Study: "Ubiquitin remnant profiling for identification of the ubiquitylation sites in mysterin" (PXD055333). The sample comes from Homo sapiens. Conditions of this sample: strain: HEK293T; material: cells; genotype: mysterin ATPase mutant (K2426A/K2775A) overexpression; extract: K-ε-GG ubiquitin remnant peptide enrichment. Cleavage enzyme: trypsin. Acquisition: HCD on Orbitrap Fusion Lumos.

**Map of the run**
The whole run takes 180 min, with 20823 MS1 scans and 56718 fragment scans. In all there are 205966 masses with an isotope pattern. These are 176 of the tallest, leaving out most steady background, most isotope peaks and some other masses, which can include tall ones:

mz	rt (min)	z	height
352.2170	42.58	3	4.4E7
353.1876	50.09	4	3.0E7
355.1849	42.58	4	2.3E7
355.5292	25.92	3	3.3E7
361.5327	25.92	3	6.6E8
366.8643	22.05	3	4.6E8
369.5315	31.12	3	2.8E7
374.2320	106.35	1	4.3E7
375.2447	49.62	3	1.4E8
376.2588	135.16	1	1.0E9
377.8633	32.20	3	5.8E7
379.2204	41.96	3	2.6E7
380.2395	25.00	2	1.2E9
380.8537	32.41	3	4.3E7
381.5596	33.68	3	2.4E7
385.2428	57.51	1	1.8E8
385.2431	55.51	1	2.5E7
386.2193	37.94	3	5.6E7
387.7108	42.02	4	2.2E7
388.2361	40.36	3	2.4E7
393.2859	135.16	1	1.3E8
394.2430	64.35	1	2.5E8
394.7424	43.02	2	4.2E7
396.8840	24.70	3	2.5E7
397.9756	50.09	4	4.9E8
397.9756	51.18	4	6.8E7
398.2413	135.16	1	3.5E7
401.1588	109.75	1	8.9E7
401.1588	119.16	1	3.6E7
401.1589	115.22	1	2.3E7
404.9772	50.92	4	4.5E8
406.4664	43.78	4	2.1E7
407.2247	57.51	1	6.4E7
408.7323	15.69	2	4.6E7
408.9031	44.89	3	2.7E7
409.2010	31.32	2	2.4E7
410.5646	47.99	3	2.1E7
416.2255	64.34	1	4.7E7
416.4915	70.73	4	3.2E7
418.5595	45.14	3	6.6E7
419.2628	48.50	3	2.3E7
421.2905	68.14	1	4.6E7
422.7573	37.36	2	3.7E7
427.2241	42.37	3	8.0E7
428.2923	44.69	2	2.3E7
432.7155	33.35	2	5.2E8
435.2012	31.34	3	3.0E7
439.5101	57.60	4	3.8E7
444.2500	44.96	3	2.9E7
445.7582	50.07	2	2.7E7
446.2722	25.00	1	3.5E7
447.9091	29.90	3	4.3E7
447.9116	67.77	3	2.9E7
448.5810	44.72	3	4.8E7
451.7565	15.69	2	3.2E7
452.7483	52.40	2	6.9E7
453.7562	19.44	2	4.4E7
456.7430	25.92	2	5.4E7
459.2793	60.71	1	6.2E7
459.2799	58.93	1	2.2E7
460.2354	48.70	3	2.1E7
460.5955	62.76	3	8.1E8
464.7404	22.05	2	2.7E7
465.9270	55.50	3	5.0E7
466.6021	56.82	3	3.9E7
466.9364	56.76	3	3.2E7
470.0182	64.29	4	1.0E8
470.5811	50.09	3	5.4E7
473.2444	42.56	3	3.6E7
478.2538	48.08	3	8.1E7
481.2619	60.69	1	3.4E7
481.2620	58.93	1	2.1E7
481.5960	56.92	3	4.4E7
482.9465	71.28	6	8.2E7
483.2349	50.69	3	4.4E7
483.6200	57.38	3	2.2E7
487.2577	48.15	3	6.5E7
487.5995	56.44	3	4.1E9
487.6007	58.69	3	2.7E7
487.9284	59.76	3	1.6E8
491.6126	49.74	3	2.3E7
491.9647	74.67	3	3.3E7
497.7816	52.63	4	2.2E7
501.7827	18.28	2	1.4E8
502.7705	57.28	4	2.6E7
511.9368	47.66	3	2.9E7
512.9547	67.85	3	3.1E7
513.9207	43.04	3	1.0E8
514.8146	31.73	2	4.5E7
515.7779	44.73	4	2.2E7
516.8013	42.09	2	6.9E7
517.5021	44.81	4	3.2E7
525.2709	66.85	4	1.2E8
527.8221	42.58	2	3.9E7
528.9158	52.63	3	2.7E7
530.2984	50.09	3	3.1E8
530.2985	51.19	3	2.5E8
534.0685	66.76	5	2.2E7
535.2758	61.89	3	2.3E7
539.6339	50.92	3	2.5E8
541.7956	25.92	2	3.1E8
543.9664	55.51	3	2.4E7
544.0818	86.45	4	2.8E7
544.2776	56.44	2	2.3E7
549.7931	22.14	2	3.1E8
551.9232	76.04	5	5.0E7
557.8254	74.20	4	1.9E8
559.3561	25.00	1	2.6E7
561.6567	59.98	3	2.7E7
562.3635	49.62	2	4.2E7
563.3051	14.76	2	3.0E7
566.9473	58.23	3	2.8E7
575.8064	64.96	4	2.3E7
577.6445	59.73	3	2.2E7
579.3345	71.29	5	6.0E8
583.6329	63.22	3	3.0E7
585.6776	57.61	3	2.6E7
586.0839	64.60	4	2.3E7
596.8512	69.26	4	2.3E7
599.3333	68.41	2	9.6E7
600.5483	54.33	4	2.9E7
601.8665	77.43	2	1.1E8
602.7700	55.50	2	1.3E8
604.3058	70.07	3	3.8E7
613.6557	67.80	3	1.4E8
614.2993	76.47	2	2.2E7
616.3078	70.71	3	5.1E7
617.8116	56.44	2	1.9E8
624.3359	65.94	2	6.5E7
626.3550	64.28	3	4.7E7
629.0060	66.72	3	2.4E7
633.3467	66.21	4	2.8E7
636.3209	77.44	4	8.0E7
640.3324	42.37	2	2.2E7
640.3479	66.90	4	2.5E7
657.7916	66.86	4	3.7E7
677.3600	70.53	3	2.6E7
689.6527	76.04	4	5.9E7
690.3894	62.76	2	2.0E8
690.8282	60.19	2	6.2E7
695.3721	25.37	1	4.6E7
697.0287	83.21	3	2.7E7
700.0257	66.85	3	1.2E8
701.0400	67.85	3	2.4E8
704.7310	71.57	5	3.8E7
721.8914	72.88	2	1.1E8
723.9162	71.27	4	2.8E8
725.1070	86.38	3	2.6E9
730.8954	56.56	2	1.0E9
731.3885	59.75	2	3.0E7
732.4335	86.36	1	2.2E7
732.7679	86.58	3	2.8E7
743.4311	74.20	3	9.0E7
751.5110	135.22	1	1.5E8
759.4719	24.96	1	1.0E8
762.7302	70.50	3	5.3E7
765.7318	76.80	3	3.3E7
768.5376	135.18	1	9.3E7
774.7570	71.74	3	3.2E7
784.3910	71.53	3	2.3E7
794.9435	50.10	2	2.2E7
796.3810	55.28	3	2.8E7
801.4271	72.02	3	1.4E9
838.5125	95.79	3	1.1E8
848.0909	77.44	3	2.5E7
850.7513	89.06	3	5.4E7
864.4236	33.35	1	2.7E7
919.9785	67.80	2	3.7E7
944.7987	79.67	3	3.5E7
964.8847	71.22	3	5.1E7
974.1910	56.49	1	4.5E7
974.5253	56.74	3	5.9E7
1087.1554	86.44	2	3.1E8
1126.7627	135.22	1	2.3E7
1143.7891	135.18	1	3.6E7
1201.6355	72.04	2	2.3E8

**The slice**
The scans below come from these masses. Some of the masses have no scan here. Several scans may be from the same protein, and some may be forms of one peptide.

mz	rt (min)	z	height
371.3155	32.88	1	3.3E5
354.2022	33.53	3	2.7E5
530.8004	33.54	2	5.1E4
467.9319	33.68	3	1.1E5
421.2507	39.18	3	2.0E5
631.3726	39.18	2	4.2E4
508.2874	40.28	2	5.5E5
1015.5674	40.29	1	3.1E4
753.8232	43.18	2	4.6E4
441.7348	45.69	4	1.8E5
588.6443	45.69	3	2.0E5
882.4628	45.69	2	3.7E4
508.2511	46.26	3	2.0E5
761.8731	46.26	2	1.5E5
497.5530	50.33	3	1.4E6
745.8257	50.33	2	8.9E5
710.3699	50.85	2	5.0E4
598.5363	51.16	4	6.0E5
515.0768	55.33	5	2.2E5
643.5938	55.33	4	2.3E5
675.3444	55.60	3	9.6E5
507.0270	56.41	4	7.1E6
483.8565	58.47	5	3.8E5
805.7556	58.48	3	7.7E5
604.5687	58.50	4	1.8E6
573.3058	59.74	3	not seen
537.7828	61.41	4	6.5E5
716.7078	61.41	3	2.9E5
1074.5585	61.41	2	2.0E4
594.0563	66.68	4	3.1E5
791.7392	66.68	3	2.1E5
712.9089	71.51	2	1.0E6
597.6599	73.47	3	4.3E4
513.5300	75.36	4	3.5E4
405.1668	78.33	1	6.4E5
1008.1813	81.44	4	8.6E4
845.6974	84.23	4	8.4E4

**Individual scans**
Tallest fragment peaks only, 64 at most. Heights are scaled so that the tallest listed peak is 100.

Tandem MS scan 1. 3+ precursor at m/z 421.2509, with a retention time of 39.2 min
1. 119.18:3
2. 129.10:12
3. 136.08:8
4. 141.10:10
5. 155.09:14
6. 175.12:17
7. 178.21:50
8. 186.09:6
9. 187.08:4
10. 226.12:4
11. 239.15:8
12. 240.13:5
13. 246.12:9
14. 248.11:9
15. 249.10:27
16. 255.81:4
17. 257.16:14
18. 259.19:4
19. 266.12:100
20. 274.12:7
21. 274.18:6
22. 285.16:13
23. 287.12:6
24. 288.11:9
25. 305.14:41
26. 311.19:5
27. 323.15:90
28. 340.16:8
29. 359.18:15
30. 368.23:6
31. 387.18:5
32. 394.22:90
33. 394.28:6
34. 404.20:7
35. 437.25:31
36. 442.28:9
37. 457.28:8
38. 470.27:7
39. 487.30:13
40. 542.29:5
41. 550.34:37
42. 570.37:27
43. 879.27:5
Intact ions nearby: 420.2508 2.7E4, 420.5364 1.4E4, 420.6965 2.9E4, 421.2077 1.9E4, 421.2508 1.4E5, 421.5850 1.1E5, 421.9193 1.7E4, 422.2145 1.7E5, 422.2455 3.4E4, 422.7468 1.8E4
Matches:
* KNNIK[+114.0429]LYVR	99%
From: Heat shock protein HSP 90-beta (HSP90AB1, P08238) (or a close relative)
Matched peaks: 136.08 -> Y immonium, 175.12 -> y1, 226.12 -> b2-NH3, 257.16 -> y2-NH3, 274.18 -> y2, 340.16 -> b3-NH3, 437.25 -> y3, 442.28 -> a4, 470.27 -> b4, 550.34 -> y4

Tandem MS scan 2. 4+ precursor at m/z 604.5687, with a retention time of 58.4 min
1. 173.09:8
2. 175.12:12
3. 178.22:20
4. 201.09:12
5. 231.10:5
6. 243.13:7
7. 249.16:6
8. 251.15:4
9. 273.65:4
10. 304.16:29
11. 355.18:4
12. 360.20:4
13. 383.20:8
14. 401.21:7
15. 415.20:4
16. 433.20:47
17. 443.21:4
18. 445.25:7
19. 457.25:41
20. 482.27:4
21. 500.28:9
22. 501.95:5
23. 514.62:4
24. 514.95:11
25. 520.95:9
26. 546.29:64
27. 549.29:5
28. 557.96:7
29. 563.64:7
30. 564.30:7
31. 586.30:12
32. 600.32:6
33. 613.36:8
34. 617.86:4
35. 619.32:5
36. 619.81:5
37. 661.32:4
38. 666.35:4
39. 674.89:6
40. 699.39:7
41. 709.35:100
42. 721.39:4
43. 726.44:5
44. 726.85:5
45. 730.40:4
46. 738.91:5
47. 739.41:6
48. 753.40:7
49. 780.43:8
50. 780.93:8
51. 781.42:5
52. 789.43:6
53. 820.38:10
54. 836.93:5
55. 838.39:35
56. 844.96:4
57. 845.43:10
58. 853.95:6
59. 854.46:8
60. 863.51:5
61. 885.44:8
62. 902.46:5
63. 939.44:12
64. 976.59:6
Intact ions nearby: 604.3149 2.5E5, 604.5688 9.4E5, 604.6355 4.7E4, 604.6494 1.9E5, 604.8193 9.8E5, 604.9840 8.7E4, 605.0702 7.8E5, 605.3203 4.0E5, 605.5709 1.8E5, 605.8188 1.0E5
Matches:
* GTK[+114.0429]VILHLKEDQTEYLEER	99%
From: Heat shock protein HSP 90-beta (HSP90AB1, P08238) (or a close relative)
Matched peaks: 175.12 -> y1, 231.10 -> internal TE, 243.13 -> internal LE, 251.15 -> internal LH, 273.65 -> y4(2+), 304.16 -> y2, 355.18 -> y5(2+), 383.20 -> b3-H2O, 401.21 -> b3, 415.20 -> y3-H2O, 433.20 -> y3, 482.27 -> b4-H2O, 500.28 -> b4, 546.29 -> y4, 600.32 -> p-NH3(4+), 613.36 -> b5, 674.89 -> b11(2+), 709.35 -> y5, 730.40 -> b12-NH3(2+), 738.91 -> b12(2+), 739.41 -> b12(2+) isotope, 780.43 -> b13-H2O(2+), 780.93 -> b13-NH3(2+), 789.43 -> b13(2+), 820.38 -> y6-H2O, 838.39 -> y6, 844.96 -> b14-H2O(2+), 845.43 -> b14-NH3(2+), 853.95 -> b14(2+), 863.51 -> b7, 939.44 -> y7, 976.59 -> b8

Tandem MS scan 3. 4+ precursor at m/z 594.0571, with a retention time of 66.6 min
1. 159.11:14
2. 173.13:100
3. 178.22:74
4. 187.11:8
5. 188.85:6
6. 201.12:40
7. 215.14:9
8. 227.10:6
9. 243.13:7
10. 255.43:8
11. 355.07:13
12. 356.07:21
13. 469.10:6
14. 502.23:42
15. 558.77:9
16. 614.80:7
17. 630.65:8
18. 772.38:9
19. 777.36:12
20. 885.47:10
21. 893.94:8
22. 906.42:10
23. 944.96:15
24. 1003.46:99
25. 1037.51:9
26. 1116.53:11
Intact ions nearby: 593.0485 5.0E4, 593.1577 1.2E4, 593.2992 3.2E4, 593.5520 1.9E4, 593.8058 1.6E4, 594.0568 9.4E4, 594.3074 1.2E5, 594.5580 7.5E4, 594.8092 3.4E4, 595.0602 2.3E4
Matches:
* SLVSVTK[+114.0429]EGLELPEDEEEKK	90%
From: Heat shock protein HSP 90-beta (HSP90AB1, P08238) (or a close relative)
Matched peaks: 159.11 -> internal VS-CO, 173.13 -> a2, 187.11 -> internal VS, 201.12 -> b2, 215.14 -> internal LE-CO, 227.10 -> internal PE, 243.13 -> internal LE, 502.23 -> y8(2+), 558.77 -> y9(2+), 777.36 -> y6, 893.94 -> y14(2+), 1003.46 -> y8, 1037.51 -> y17(2+), 1116.53 -> y9

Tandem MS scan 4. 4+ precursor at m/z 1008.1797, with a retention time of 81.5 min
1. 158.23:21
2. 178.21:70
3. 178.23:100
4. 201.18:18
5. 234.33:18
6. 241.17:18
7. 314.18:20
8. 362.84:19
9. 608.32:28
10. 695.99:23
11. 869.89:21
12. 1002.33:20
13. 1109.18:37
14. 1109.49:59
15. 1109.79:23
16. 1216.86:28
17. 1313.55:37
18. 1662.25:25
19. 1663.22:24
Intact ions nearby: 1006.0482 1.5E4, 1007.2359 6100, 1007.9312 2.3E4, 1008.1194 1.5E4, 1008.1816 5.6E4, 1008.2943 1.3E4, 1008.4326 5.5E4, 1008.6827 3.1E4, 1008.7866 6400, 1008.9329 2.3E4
Matches: no reliable match

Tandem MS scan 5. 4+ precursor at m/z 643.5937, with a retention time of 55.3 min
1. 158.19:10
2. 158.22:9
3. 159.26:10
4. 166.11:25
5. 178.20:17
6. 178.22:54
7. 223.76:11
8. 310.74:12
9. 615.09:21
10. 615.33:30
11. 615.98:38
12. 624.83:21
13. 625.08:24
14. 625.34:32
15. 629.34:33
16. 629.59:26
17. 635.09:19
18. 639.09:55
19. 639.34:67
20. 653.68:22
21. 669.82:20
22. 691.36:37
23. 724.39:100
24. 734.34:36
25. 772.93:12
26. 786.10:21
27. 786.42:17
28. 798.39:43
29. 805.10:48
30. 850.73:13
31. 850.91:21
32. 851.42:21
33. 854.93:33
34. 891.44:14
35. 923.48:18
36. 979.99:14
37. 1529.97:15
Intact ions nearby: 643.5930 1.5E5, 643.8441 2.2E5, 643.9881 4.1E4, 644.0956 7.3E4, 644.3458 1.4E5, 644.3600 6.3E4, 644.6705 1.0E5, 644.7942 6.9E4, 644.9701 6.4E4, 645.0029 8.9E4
Matches:
* GTK[+114.0429]VILHLKEDQTEYLEERR	99%
From: Heat shock protein HSP 90-beta (HSP90AB1, P08238) (or a close relative)
Matched peaks: 166.11 -> y2(2+), 615.98 -> y14(3+), 629.34 -> y19(4+), 629.59 -> y19(4+) isotope, 639.09 -> p-H2O(4+), 639.34 -> p-NH3(4+), 653.68 -> y15(3+), 669.82 -> y10(2+), 691.36 -> y16(3+), 724.39 -> y17(3+), 734.34 -> y11(2+), 798.39 -> y12(2+), 805.10 -> y18(3+), 854.93 -> y13(2+), 923.48 -> y14(2+), 979.99 -> y15(2+)

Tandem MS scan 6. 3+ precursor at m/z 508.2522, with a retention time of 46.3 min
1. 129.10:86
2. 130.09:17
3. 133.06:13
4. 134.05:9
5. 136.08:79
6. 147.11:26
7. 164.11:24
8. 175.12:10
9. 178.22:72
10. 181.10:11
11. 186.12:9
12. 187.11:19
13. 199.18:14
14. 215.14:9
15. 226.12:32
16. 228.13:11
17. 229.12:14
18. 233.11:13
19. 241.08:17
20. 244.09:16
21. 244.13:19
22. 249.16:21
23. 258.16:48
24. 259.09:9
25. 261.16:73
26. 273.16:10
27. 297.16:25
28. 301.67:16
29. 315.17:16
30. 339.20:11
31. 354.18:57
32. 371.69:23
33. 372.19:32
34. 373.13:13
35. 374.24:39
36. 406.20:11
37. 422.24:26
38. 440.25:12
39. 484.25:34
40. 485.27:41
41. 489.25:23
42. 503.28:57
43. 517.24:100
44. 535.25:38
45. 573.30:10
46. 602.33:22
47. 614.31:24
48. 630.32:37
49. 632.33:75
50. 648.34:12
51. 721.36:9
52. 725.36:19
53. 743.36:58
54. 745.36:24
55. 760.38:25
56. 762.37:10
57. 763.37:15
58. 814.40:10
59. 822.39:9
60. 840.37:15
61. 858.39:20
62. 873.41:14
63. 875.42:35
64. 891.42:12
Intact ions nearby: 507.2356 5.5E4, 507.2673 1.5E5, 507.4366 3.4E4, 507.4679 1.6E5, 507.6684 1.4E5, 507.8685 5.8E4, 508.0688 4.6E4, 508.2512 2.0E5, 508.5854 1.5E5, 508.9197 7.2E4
Matches:
* EK[+114.0429]YIDQEELNK	99%
From: Heat shock protein HSP 90-beta (HSP90AB1, P08238) (or a close relative)
Matched peaks: 129.10 -> y1-H2O, 130.09 -> y1-NH3, 136.08 -> Y immonium, 147.11 -> y1, 228.13 -> internal LN, 229.12 -> internal ID, 241.08 -> internal EE-H2O, 244.09 -> internal DQ, 244.13 -> y2-NH3, 259.09 -> internal EE, 261.16 -> y2, 354.18 -> b2-H2O, 371.69 -> y6-H2O(2+), 372.19 -> b2, 373.13 -> internal DQE, 374.24 -> y3, 485.27 -> y4-H2O, 503.28 -> y4, 517.24 -> b3-H2O, 535.25 -> b3, 614.31 -> y5-H2O, 630.32 -> b4-H2O, 632.33 -> y5, 648.34 -> b4, 743.36 -> y6-NH3, 745.36 -> b5-H2O, 760.38 -> y6, 763.37 -> b5, 858.39 -> y7-NH3, 873.41 -> b6-H2O, 875.42 -> y7, 891.42 -> b6

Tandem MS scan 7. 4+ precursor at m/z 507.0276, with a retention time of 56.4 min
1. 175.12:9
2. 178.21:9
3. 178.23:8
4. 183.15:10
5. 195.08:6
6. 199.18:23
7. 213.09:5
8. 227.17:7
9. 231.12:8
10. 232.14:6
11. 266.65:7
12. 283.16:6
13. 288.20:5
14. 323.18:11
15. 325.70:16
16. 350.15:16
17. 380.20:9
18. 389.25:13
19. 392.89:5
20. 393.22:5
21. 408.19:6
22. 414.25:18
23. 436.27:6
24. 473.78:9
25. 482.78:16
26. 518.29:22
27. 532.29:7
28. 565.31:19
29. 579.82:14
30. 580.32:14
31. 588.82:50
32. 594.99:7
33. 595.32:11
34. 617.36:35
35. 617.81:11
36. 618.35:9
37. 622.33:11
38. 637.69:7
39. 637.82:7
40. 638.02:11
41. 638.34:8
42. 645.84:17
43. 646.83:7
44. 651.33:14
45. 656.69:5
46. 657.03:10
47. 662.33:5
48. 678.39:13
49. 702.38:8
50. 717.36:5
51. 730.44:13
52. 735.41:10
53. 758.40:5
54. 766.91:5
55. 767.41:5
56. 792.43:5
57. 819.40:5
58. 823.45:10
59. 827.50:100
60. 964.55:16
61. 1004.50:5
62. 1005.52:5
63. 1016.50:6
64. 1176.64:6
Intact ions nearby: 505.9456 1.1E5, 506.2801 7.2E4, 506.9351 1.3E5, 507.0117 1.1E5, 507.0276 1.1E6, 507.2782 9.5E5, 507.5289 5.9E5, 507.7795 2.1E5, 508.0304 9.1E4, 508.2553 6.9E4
Matches:
* K[+114.0429]HLEINPDHPIVETLR	99%
From: Heat shock protein HSP 90-beta (HSP90AB1, P08238)
Matched peaks: 175.12 -> y1, 213.09 -> internal PD, 288.20 -> y2, 350.15 -> internal PDH, 380.20 -> b2, 389.25 -> y3, 392.89 -> y10(3+), 414.25 -> y7(2+), 473.78 -> y8-H2O(2+), 482.78 -> y8(2+), 518.29 -> y4, 579.82 -> y10-H2O(2+), 580.32 -> y10-H2O(2+) isotope, 588.82 -> y10(2+), 594.99 -> y15(3+), 595.32 -> y15(3+) isotope, 617.36 -> y5, 622.33 -> b4, 645.84 -> y11(2+), 702.38 -> y12(2+), 730.44 -> y6, 735.41 -> b5, 766.91 -> y13(2+), 767.41 -> y13(2+) isotope, 823.45 -> y14(2+), 827.50 -> y7, 964.55 -> y8, 1176.64 -> y10

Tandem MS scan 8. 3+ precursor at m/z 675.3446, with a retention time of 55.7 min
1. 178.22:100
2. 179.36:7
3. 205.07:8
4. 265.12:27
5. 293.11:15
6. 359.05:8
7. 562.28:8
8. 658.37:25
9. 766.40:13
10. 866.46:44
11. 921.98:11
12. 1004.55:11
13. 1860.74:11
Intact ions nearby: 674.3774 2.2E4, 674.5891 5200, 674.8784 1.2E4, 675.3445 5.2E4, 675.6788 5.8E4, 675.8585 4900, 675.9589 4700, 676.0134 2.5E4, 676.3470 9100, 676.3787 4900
Matches:
* YESLTDPSKLDSGK[+114.0429]ELK	30%
* YESLTDPSK[+114.0429]LDSGKELK	20%
* YESLTDPSKLDSGKELK[+114.0429]	5%
From: Heat shock protein HSP 90-beta (HSP90AB1, P08238) (or a close relative), if the peptide is right
Matched peaks, taking the likeliest candidate: 265.12 -> a2, 293.11 -> b2, 658.37 -> y11(2+), 766.40 -> y13(2+), 866.46 -> y15(2+), 921.98 -> y16-H2O(2+)

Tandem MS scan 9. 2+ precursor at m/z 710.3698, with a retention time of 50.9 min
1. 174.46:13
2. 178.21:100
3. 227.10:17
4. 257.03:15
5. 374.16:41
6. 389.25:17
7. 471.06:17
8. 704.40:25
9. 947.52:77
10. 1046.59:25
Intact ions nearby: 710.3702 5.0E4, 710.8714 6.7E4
Matches:
* [+42.0106]-TTEVGSVSEVK[+114.0429]K	80%
* [+42.0106]-TTEVGSVSEVKK[+114.0429]	5%
From: Band 4.1-like protein 2 (EPB41L2, O43491)
Matched peaks, taking the likeliest candidate: 227.10 -> b2-H2O, 374.16 -> b3, 389.25 -> y2, 704.40 -> y5, 947.52 -> y8, 1046.59 -> y9

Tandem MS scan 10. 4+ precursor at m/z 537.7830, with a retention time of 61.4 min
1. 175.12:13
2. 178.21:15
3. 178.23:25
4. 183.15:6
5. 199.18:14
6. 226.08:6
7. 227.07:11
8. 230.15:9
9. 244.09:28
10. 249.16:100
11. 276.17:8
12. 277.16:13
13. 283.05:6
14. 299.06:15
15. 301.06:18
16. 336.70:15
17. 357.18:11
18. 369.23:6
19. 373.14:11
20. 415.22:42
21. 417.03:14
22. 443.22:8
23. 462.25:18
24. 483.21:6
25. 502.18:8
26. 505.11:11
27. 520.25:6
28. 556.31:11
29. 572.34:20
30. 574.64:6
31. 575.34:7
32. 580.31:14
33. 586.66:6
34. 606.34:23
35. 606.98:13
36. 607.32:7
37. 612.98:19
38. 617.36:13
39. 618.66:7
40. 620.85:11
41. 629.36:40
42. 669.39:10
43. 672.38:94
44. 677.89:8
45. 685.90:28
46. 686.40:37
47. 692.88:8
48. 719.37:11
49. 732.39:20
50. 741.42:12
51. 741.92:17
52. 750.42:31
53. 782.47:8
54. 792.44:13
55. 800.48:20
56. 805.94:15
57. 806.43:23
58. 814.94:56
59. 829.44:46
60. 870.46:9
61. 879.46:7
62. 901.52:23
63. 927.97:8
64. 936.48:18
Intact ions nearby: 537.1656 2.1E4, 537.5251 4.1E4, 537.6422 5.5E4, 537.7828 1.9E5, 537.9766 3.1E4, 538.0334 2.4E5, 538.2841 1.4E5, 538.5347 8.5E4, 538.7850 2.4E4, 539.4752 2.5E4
Matches:
* YIDQEELNK[+114.0429]TKPIWTR	99%
From: Heat shock protein HSP 90-beta (HSP90AB1, P08238) (or a close relative)
Matched peaks: 175.12 -> y1, 230.15 -> internal TK, 244.09 -> internal DQ, 249.16 -> a2, 276.17 -> y2, 277.16 -> b2, 336.70 -> y5(2+), 373.14 -> internal DQE, 462.25 -> y3, 502.18 -> internal DQEE, 572.34 -> y8(2+), 575.34 -> y4, 620.85 -> y9-NH3(2+), 629.36 -> y9(2+), 672.38 -> y5, 685.90 -> y10(2+), 686.40 -> y10(2+) isotope, 741.42 -> y11-H2O(2+), 741.92 -> y11-NH3(2+), 750.42 -> y11(2+), 782.47 -> y6-H2O, 800.48 -> y6, 805.94 -> y12-H2O(2+), 806.43 -> y12-NH3(2+), 814.94 -> y12(2+), 870.46 -> y13-NH3(2+), 901.52 -> y7, 927.97 -> b14-H2O(2+), 936.48 -> y14(2+)

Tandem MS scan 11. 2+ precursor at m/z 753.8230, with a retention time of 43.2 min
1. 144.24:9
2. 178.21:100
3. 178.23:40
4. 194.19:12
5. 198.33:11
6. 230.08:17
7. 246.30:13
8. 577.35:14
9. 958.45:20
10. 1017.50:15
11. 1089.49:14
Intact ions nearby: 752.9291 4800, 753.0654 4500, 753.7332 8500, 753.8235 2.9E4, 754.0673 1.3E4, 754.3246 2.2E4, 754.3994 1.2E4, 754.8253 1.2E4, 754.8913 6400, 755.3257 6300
Matches:
* DNSTMGYMM[+15.9949]AK[+114.0429]K	45%
* DNSTMGYM[+15.9949]MAK[+114.0429]K	40%
From: Heat shock protein HSP 90-beta (HSP90AB1, P08238) (or a close relative)
Matched peaks, taking the likeliest candidate: 230.08 -> b2, 958.45 -> y7, 1089.49 -> y8

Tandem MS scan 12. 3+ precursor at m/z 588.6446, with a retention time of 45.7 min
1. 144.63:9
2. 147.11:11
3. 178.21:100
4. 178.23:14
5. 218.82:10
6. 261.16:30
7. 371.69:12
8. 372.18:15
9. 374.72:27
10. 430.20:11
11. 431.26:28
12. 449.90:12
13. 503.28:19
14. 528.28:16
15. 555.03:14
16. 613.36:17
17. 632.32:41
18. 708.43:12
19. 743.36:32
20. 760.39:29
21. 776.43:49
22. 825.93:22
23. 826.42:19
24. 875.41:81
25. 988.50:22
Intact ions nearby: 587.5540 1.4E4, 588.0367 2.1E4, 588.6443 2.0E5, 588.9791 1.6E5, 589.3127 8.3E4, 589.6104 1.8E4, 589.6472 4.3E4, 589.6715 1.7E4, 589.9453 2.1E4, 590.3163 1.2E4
Compared with scan 6, this peptide measures about 241.18 Da heavier. Recurring here: that scan's y1, y2, y4, y5, y6 and y7. Moved by the same mass: scan 6's b2 to 613.36 (b4 here), b3 to 776.43 (b5 here).
Matches:
* IKEK[+114.0429]YIDQEELNK	90%
* IK[+114.0429]EKYIDQEELNK	10%
From: Heat shock protein HSP 90-beta (HSP90AB1, P08238) (or a close relative)
Matched peaks, taking the likeliest candidate: 147.11 -> y1, 261.16 -> y2, 371.69 -> y6-H2O(2+), 372.18 -> y6-NH3(2+), 503.28 -> y4, 613.36 -> b4, 632.32 -> y5, 743.36 -> y6-NH3, 760.39 -> y6, 776.43 -> b5, 825.93 -> y12(2+), 875.41 -> y7, 988.50 -> y8

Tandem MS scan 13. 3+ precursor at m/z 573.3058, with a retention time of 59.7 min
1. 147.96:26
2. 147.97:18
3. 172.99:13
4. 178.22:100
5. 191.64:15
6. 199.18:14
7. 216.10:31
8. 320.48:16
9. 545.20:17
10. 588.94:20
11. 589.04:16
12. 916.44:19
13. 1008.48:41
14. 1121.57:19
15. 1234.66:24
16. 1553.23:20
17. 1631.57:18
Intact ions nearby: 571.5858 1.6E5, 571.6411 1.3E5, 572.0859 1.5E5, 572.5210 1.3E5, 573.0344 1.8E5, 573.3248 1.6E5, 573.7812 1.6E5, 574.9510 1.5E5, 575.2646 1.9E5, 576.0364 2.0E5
Matches:
* SQAPVLLSQK[+114.0429]FDNR selected as M+1	85%
From: Probable ATP-dependent RNA helicase DDX60 (DDX60, Q8IY21)
Matched peaks: 216.10 -> b2, 1008.48 -> y7, 1121.57 -> y8, 1234.66 -> y9

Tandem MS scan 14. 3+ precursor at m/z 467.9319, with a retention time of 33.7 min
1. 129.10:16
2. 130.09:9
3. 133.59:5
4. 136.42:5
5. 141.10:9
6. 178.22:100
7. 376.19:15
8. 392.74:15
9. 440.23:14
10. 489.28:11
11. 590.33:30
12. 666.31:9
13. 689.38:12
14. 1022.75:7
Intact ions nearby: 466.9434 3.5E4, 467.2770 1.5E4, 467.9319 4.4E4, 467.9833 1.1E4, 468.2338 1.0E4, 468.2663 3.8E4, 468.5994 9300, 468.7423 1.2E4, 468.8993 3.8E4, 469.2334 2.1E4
Matches:
* K[+114.0429]VEK[+114.0429]VTISNR	30%
From: Heat shock protein HSP 90-beta (HSP90AB1, P08238) (or a close relative), if the peptide is right
Matched peaks: 376.19 -> y3, 489.28 -> y4, 590.33 -> y5, 689.38 -> y6

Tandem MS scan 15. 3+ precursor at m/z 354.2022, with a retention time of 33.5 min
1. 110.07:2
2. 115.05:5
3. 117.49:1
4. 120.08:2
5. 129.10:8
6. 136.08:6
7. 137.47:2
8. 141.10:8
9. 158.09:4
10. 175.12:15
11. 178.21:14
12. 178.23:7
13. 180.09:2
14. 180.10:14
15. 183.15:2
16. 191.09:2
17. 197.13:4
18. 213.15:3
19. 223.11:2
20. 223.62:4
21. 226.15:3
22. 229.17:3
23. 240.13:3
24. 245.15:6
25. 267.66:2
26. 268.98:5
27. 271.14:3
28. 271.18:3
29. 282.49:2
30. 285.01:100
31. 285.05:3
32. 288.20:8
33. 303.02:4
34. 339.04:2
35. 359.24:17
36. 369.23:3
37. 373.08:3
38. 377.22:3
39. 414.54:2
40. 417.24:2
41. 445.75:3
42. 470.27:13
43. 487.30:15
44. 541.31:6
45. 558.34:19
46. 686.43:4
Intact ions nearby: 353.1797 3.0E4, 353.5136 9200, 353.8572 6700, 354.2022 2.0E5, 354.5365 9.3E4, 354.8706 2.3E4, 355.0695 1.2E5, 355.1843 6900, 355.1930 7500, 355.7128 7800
Matches:
* IM[+15.9949]K[+114.0429]AQALR	99%
From: Heat shock protein HSP 90-beta (HSP90AB1, P08238) (or a close relative)
Matched peaks: 158.09 -> y1-NH3, 175.12 -> y1, 197.13 -> b2-CH4SO, 271.14 -> internal AQA, 271.18 -> y2-NH3, 288.20 -> y2, 359.24 -> y3, 470.27 -> y4-NH3, 487.30 -> y4, 541.31 -> y5-NH3, 558.34 -> y5

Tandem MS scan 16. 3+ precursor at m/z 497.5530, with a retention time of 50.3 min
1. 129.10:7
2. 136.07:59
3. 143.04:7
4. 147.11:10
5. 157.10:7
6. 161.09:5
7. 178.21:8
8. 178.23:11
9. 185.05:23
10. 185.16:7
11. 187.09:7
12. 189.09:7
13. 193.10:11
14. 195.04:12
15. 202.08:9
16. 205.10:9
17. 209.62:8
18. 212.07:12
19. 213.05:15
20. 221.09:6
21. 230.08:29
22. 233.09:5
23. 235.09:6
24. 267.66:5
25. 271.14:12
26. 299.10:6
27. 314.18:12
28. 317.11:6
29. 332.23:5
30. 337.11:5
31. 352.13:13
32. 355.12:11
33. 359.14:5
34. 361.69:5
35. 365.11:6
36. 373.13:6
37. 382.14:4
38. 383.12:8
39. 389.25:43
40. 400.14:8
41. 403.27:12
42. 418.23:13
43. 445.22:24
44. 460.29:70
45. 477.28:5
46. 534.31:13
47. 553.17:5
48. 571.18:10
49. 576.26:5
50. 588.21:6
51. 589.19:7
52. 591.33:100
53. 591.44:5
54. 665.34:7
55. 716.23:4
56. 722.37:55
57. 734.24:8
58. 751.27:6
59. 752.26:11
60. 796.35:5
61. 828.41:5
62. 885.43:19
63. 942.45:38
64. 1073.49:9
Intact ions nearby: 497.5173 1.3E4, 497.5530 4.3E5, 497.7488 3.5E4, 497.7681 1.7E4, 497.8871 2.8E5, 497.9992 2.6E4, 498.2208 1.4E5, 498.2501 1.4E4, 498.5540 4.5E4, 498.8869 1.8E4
Matches:
* DNSTMGYMMAK[+114.0429]K	95%
From: Heat shock protein HSP 90-beta (HSP90AB1, P08238) (or a close relative)
Matched peaks: 129.10 -> y1-H2O, 136.07 -> Y immonium, 147.11 -> y1, 161.09 -> internal ST-CO, 189.09 -> internal ST, 193.10 -> internal GY-CO, 202.08 -> a2, 205.10 -> internal TM-CO, 212.07 -> b2-H2O, 213.05 -> b2-NH3, 221.09 -> internal GY, 230.08 -> b2, 233.09 -> internal TM, 299.10 -> b3-H2O, 314.18 -> internal AK[+114.0429], 317.11 -> b3, 352.13 -> internal MGY, 361.69 -> y5(2+), 389.25 -> y2, 400.14 -> b4-H2O, 445.22 -> internal MAK[+114.0429], 460.29 -> y3, 576.26 -> internal MMAK[+114.0429], 588.21 -> b6-H2O, 589.19 -> b6-NH3, 591.33 -> y4, 722.37 -> y5, 751.27 -> b7-H2O, 752.26 -> b7-NH3, 885.43 -> y6, 942.45 -> y7, 1073.49 -> y8

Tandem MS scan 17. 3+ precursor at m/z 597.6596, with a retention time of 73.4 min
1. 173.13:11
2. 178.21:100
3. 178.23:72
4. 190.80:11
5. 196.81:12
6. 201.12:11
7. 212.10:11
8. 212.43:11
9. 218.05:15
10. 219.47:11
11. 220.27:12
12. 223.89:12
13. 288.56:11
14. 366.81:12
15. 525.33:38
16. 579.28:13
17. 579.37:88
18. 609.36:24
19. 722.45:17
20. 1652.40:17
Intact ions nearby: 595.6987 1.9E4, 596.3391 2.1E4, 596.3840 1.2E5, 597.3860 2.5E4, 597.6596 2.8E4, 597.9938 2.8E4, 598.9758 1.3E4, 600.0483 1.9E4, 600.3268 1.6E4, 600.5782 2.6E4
Matches:
* NPSIK[+114.0429]SAEQLTTFLK	60%
From: Protein furry homolog-like (FRYL, O94915), if the peptide is right
Matched peaks: 212.10 -> b2, 609.36 -> y5, 722.45 -> y6

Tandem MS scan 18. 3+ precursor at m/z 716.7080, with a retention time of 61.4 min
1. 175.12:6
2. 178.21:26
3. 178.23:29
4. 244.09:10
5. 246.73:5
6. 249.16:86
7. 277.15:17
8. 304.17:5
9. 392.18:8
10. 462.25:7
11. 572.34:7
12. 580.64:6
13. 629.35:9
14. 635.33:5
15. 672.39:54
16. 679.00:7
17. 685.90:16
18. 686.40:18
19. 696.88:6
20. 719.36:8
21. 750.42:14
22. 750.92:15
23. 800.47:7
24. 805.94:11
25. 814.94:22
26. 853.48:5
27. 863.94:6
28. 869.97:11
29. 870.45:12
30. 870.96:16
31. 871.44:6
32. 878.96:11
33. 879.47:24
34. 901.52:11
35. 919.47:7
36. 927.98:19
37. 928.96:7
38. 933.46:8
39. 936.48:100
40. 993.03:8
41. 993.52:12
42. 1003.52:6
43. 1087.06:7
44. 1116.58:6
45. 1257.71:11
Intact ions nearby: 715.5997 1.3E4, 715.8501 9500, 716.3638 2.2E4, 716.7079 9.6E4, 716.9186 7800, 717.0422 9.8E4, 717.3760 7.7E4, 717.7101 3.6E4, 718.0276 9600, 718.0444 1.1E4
Same neutral mass as scan 10, at another charge and at about the same time. The peaks in common include scan 10's y6, y7, y8(2+), y9(2+), y10(2+), y11(2+), y12(2+) and y14(2+).
Matches:
* YIDQEELNK[+114.0429]TKPIWTR	99%
From: Heat shock protein HSP 90-beta (HSP90AB1, P08238) (or a close relative)
Matched peaks: 175.12 -> y1, 244.09 -> internal DQ, 249.16 -> a2, 277.15 -> b2, 392.18 -> b3, 462.25 -> y3, 572.34 -> y8(2+), 629.35 -> y9(2+), 672.39 -> y5, 685.90 -> y10(2+), 686.40 -> y10(2+) isotope, 750.42 -> y11(2+), 750.92 -> y11(2+) isotope, 800.47 -> y6, 805.94 -> y12-H2O(2+), 814.94 -> y12(2+), 869.97 -> y13-H2O(2+), 870.45 -> y13-NH3(2+), 870.96 -> y13-NH3(2+) isotope, 878.96 -> y13(2+), 901.52 -> y7, 927.98 -> b14-H2O(2+), 936.48 -> y14(2+), 993.03 -> y15(2+), 1257.71 -> y9

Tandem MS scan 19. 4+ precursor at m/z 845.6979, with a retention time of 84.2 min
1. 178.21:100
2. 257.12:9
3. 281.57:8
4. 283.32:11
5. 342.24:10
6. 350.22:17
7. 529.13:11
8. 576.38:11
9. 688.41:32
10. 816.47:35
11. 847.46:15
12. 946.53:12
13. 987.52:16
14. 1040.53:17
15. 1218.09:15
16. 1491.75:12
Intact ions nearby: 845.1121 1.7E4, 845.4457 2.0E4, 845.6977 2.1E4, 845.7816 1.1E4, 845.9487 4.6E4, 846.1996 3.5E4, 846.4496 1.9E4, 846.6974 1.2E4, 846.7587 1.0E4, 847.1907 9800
Matches:
* LVHILNMVTGTIHTYPVTEDESLQSLK[+114.0429]AR	60%
From: Inhibitor of nuclear factor kappa-B kinase subunit beta (IKBKB, O14920), if the peptide is right
Matched peaks: 350.22 -> b3, 576.38 -> b5, 688.41 -> y5, 816.47 -> y6, 847.46 -> b15(2+), 987.52 -> b18-NH3(2+)

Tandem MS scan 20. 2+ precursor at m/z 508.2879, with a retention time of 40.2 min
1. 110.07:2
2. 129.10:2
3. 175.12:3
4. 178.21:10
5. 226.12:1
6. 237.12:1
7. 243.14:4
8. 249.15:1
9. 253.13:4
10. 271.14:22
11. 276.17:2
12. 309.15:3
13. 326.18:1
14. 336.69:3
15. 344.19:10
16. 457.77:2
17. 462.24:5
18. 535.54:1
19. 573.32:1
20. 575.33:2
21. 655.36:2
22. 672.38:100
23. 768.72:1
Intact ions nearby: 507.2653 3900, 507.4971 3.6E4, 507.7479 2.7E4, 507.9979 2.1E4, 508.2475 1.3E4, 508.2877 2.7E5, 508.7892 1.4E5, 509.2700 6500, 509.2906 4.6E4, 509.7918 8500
Relative to scan 18, the neutral mass is about 1132.54 Da lighter. Shared peaks include scan 18's y1, y3 and y5.
Matches:
* TK[+114.0429]PIWTR	99%
From: Heat shock protein HSP 90-beta (HSP90AB1, P08238) (or a close relative)
Matched peaks: 175.12 -> y1, 276.17 -> y2, 326.18 -> b2-H2O, 336.69 -> y5(2+), 344.19 -> b2, 457.77 -> y6(2+), 462.24 -> y3, 575.33 -> y4, 655.36 -> y5-NH3, 672.38 -> y5

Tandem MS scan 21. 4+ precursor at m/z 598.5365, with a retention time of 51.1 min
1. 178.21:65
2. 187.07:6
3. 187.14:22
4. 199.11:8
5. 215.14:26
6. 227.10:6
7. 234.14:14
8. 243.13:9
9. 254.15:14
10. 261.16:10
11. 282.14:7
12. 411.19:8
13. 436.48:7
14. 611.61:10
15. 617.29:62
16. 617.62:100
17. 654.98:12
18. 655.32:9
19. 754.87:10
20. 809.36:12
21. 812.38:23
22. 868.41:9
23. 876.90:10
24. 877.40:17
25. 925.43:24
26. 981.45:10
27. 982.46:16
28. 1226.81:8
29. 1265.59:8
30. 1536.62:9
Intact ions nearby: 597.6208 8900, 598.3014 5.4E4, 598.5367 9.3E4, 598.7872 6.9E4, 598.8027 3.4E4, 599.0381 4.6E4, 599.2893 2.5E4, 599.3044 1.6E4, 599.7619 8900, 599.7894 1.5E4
Matches:
* EGLELPEDEEEKK[+114.0429]KMEESK	30%
* EGLELPEDEEEKKK[+114.0429]MEESK	30%
* EGLELPEDEEEK[+114.0429]KKMEESK	25%
From: Heat shock protein HSP 90-beta (HSP90AB1, P08238) (or a close relative)
Matched peaks, taking the likeliest candidate: 187.07 -> b2, 234.14 -> y2, 282.14 -> b3-H2O, 411.19 -> b4-H2O, 617.29 -> y14(3+), 617.62 -> y14(3+) isotope, 654.98 -> y15(3+), 754.87 -> y11(2+), 812.38 -> y12(2+), 876.90 -> y13(2+), 877.40 -> y13(2+) isotope, 925.43 -> y14(2+)

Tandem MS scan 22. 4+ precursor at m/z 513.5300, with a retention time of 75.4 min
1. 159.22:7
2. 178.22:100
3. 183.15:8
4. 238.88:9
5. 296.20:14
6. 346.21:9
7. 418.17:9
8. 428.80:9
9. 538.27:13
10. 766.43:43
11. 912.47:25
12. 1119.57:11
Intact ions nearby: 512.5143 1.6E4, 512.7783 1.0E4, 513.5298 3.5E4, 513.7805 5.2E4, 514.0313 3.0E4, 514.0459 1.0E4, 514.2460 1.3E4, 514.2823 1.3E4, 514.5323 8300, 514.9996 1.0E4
Matches:
* K[+114.0429]HSQFIGYPITLYLEK	30%
* K[+114.0429]HSQFLGYPITLYLEK	30%
From: Heat shock protein HSP 90-beta (HSP90AB1, P08238) (or a close relative), if the peptide is right
Matched peaks, taking the likeliest candidate: 538.27 -> b8(2+), 766.43 -> y6, 912.47 -> b7

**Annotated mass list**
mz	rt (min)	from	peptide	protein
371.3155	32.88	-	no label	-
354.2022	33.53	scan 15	IM[+15.9949]K[+114.0429]AQALR	HSP90AB1 (or a close relative)
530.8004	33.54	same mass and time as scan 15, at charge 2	IM[+15.9949]K[+114.0429]AQALR	HSP90AB1 (or a close relative)
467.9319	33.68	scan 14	K[+114.0429]VEK[+114.0429]VTISNR (only a guess)	HSP90AB1 (or a close relative), if the peptide is right
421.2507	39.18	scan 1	KNNIK[+114.0429]LYVR	HSP90AB1 (or a close relative)
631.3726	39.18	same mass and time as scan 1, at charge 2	KNNIK[+114.0429]LYVR	HSP90AB1 (or a close relative)
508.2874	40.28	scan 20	TK[+114.0429]PIWTR	HSP90AB1 (or a close relative)
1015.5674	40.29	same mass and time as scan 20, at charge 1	TK[+114.0429]PIWTR	HSP90AB1 (or a close relative)
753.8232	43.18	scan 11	DNSTMGYMM[+15.9949]AK[+114.0429]K (site uncertain)	HSP90AB1 (or a close relative)
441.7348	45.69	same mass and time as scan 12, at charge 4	IKEK[+114.0429]YIDQEELNK (site uncertain)	HSP90AB1 (or a close relative)
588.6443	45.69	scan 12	IKEK[+114.0429]YIDQEELNK (site uncertain)	HSP90AB1 (or a close relative)
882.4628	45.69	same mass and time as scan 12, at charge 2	IKEK[+114.0429]YIDQEELNK (site uncertain)	HSP90AB1 (or a close relative)
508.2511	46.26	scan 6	EK[+114.0429]YIDQEELNK	HSP90AB1 (or a close relative)
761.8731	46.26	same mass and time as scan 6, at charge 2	EK[+114.0429]YIDQEELNK	HSP90AB1 (or a close relative)
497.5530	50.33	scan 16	DNSTMGYMMAK[+114.0429]K	HSP90AB1 (or a close relative)
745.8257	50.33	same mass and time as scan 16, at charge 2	DNSTMGYMMAK[+114.0429]K	HSP90AB1 (or a close relative)
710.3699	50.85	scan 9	[+42.0106]-TTEVGSVSEVK[+114.0429]K (site uncertain)	EPB41L2
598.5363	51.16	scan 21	EGLELPEDEEEKK[+114.0429]KMEESK (site uncertain)	HSP90AB1 (or a close relative)
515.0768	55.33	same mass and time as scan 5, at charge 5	GTK[+114.0429]VILHLKEDQTEYLEERR	HSP90AB1 (or a close relative)
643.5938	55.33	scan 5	GTK[+114.0429]VILHLKEDQTEYLEERR	HSP90AB1 (or a close relative)
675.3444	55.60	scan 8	YESLTDPSKLDSGK[+114.0429]ELK (only a guess)	HSP90AB1 (or a close relative), if the peptide is right
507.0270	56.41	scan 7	K[+114.0429]HLEINPDHPIVETLR	HSP90AB1
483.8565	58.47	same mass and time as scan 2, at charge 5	GTK[+114.0429]VILHLKEDQTEYLEER	HSP90AB1 (or a close relative)
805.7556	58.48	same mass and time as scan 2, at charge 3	GTK[+114.0429]VILHLKEDQTEYLEER	HSP90AB1 (or a close relative)
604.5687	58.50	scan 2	GTK[+114.0429]VILHLKEDQTEYLEER	HSP90AB1 (or a close relative)
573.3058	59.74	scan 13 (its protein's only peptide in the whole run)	SQAPVLLSQK[+114.0429]FDNR selected as M+1	DDX60 (rests on one peptide)
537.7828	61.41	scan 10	YIDQEELNK[+114.0429]TKPIWTR	HSP90AB1 (or a close relative)
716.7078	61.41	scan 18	YIDQEELNK[+114.0429]TKPIWTR	HSP90AB1 (or a close relative)
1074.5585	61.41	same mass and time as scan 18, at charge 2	YIDQEELNK[+114.0429]TKPIWTR	HSP90AB1 (or a close relative)
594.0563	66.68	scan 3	SLVSVTK[+114.0429]EGLELPEDEEEKK	HSP90AB1 (or a close relative)
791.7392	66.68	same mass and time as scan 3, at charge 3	SLVSVTK[+114.0429]EGLELPEDEEEKK	HSP90AB1 (or a close relative)
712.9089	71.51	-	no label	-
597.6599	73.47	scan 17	NPSIK[+114.0429]SAEQLTTFLK (uncertain)	FRYL, if the peptide is right
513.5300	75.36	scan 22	K[+114.0429]HSQFIGYPITLYLEK (only a guess)	HSP90AB1 (or a close relative), if the peptide is right
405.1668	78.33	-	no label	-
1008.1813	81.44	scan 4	no label	-
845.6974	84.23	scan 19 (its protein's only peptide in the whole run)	LVHILNMVTGTIHTYPVTEDESLQSLK[+114.0429]AR (uncertain)	IKBKB, if the peptide is right (rests on one peptide)

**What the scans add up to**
- Scans 1, 2, 3, 5, 6, 7, 10, 11, 12, 15, 16, 18, 20 and 21: 12 peptides of Heat shock protein HSP 90-beta (HSP90AB1, P08238). These scans cover residues 178-197, 272-291, 350-358, 532-557 and 605-639 of its 724 residues. 11 of the peptides could also come from a close relative. Scans 8, 14 and 22 may belong here too.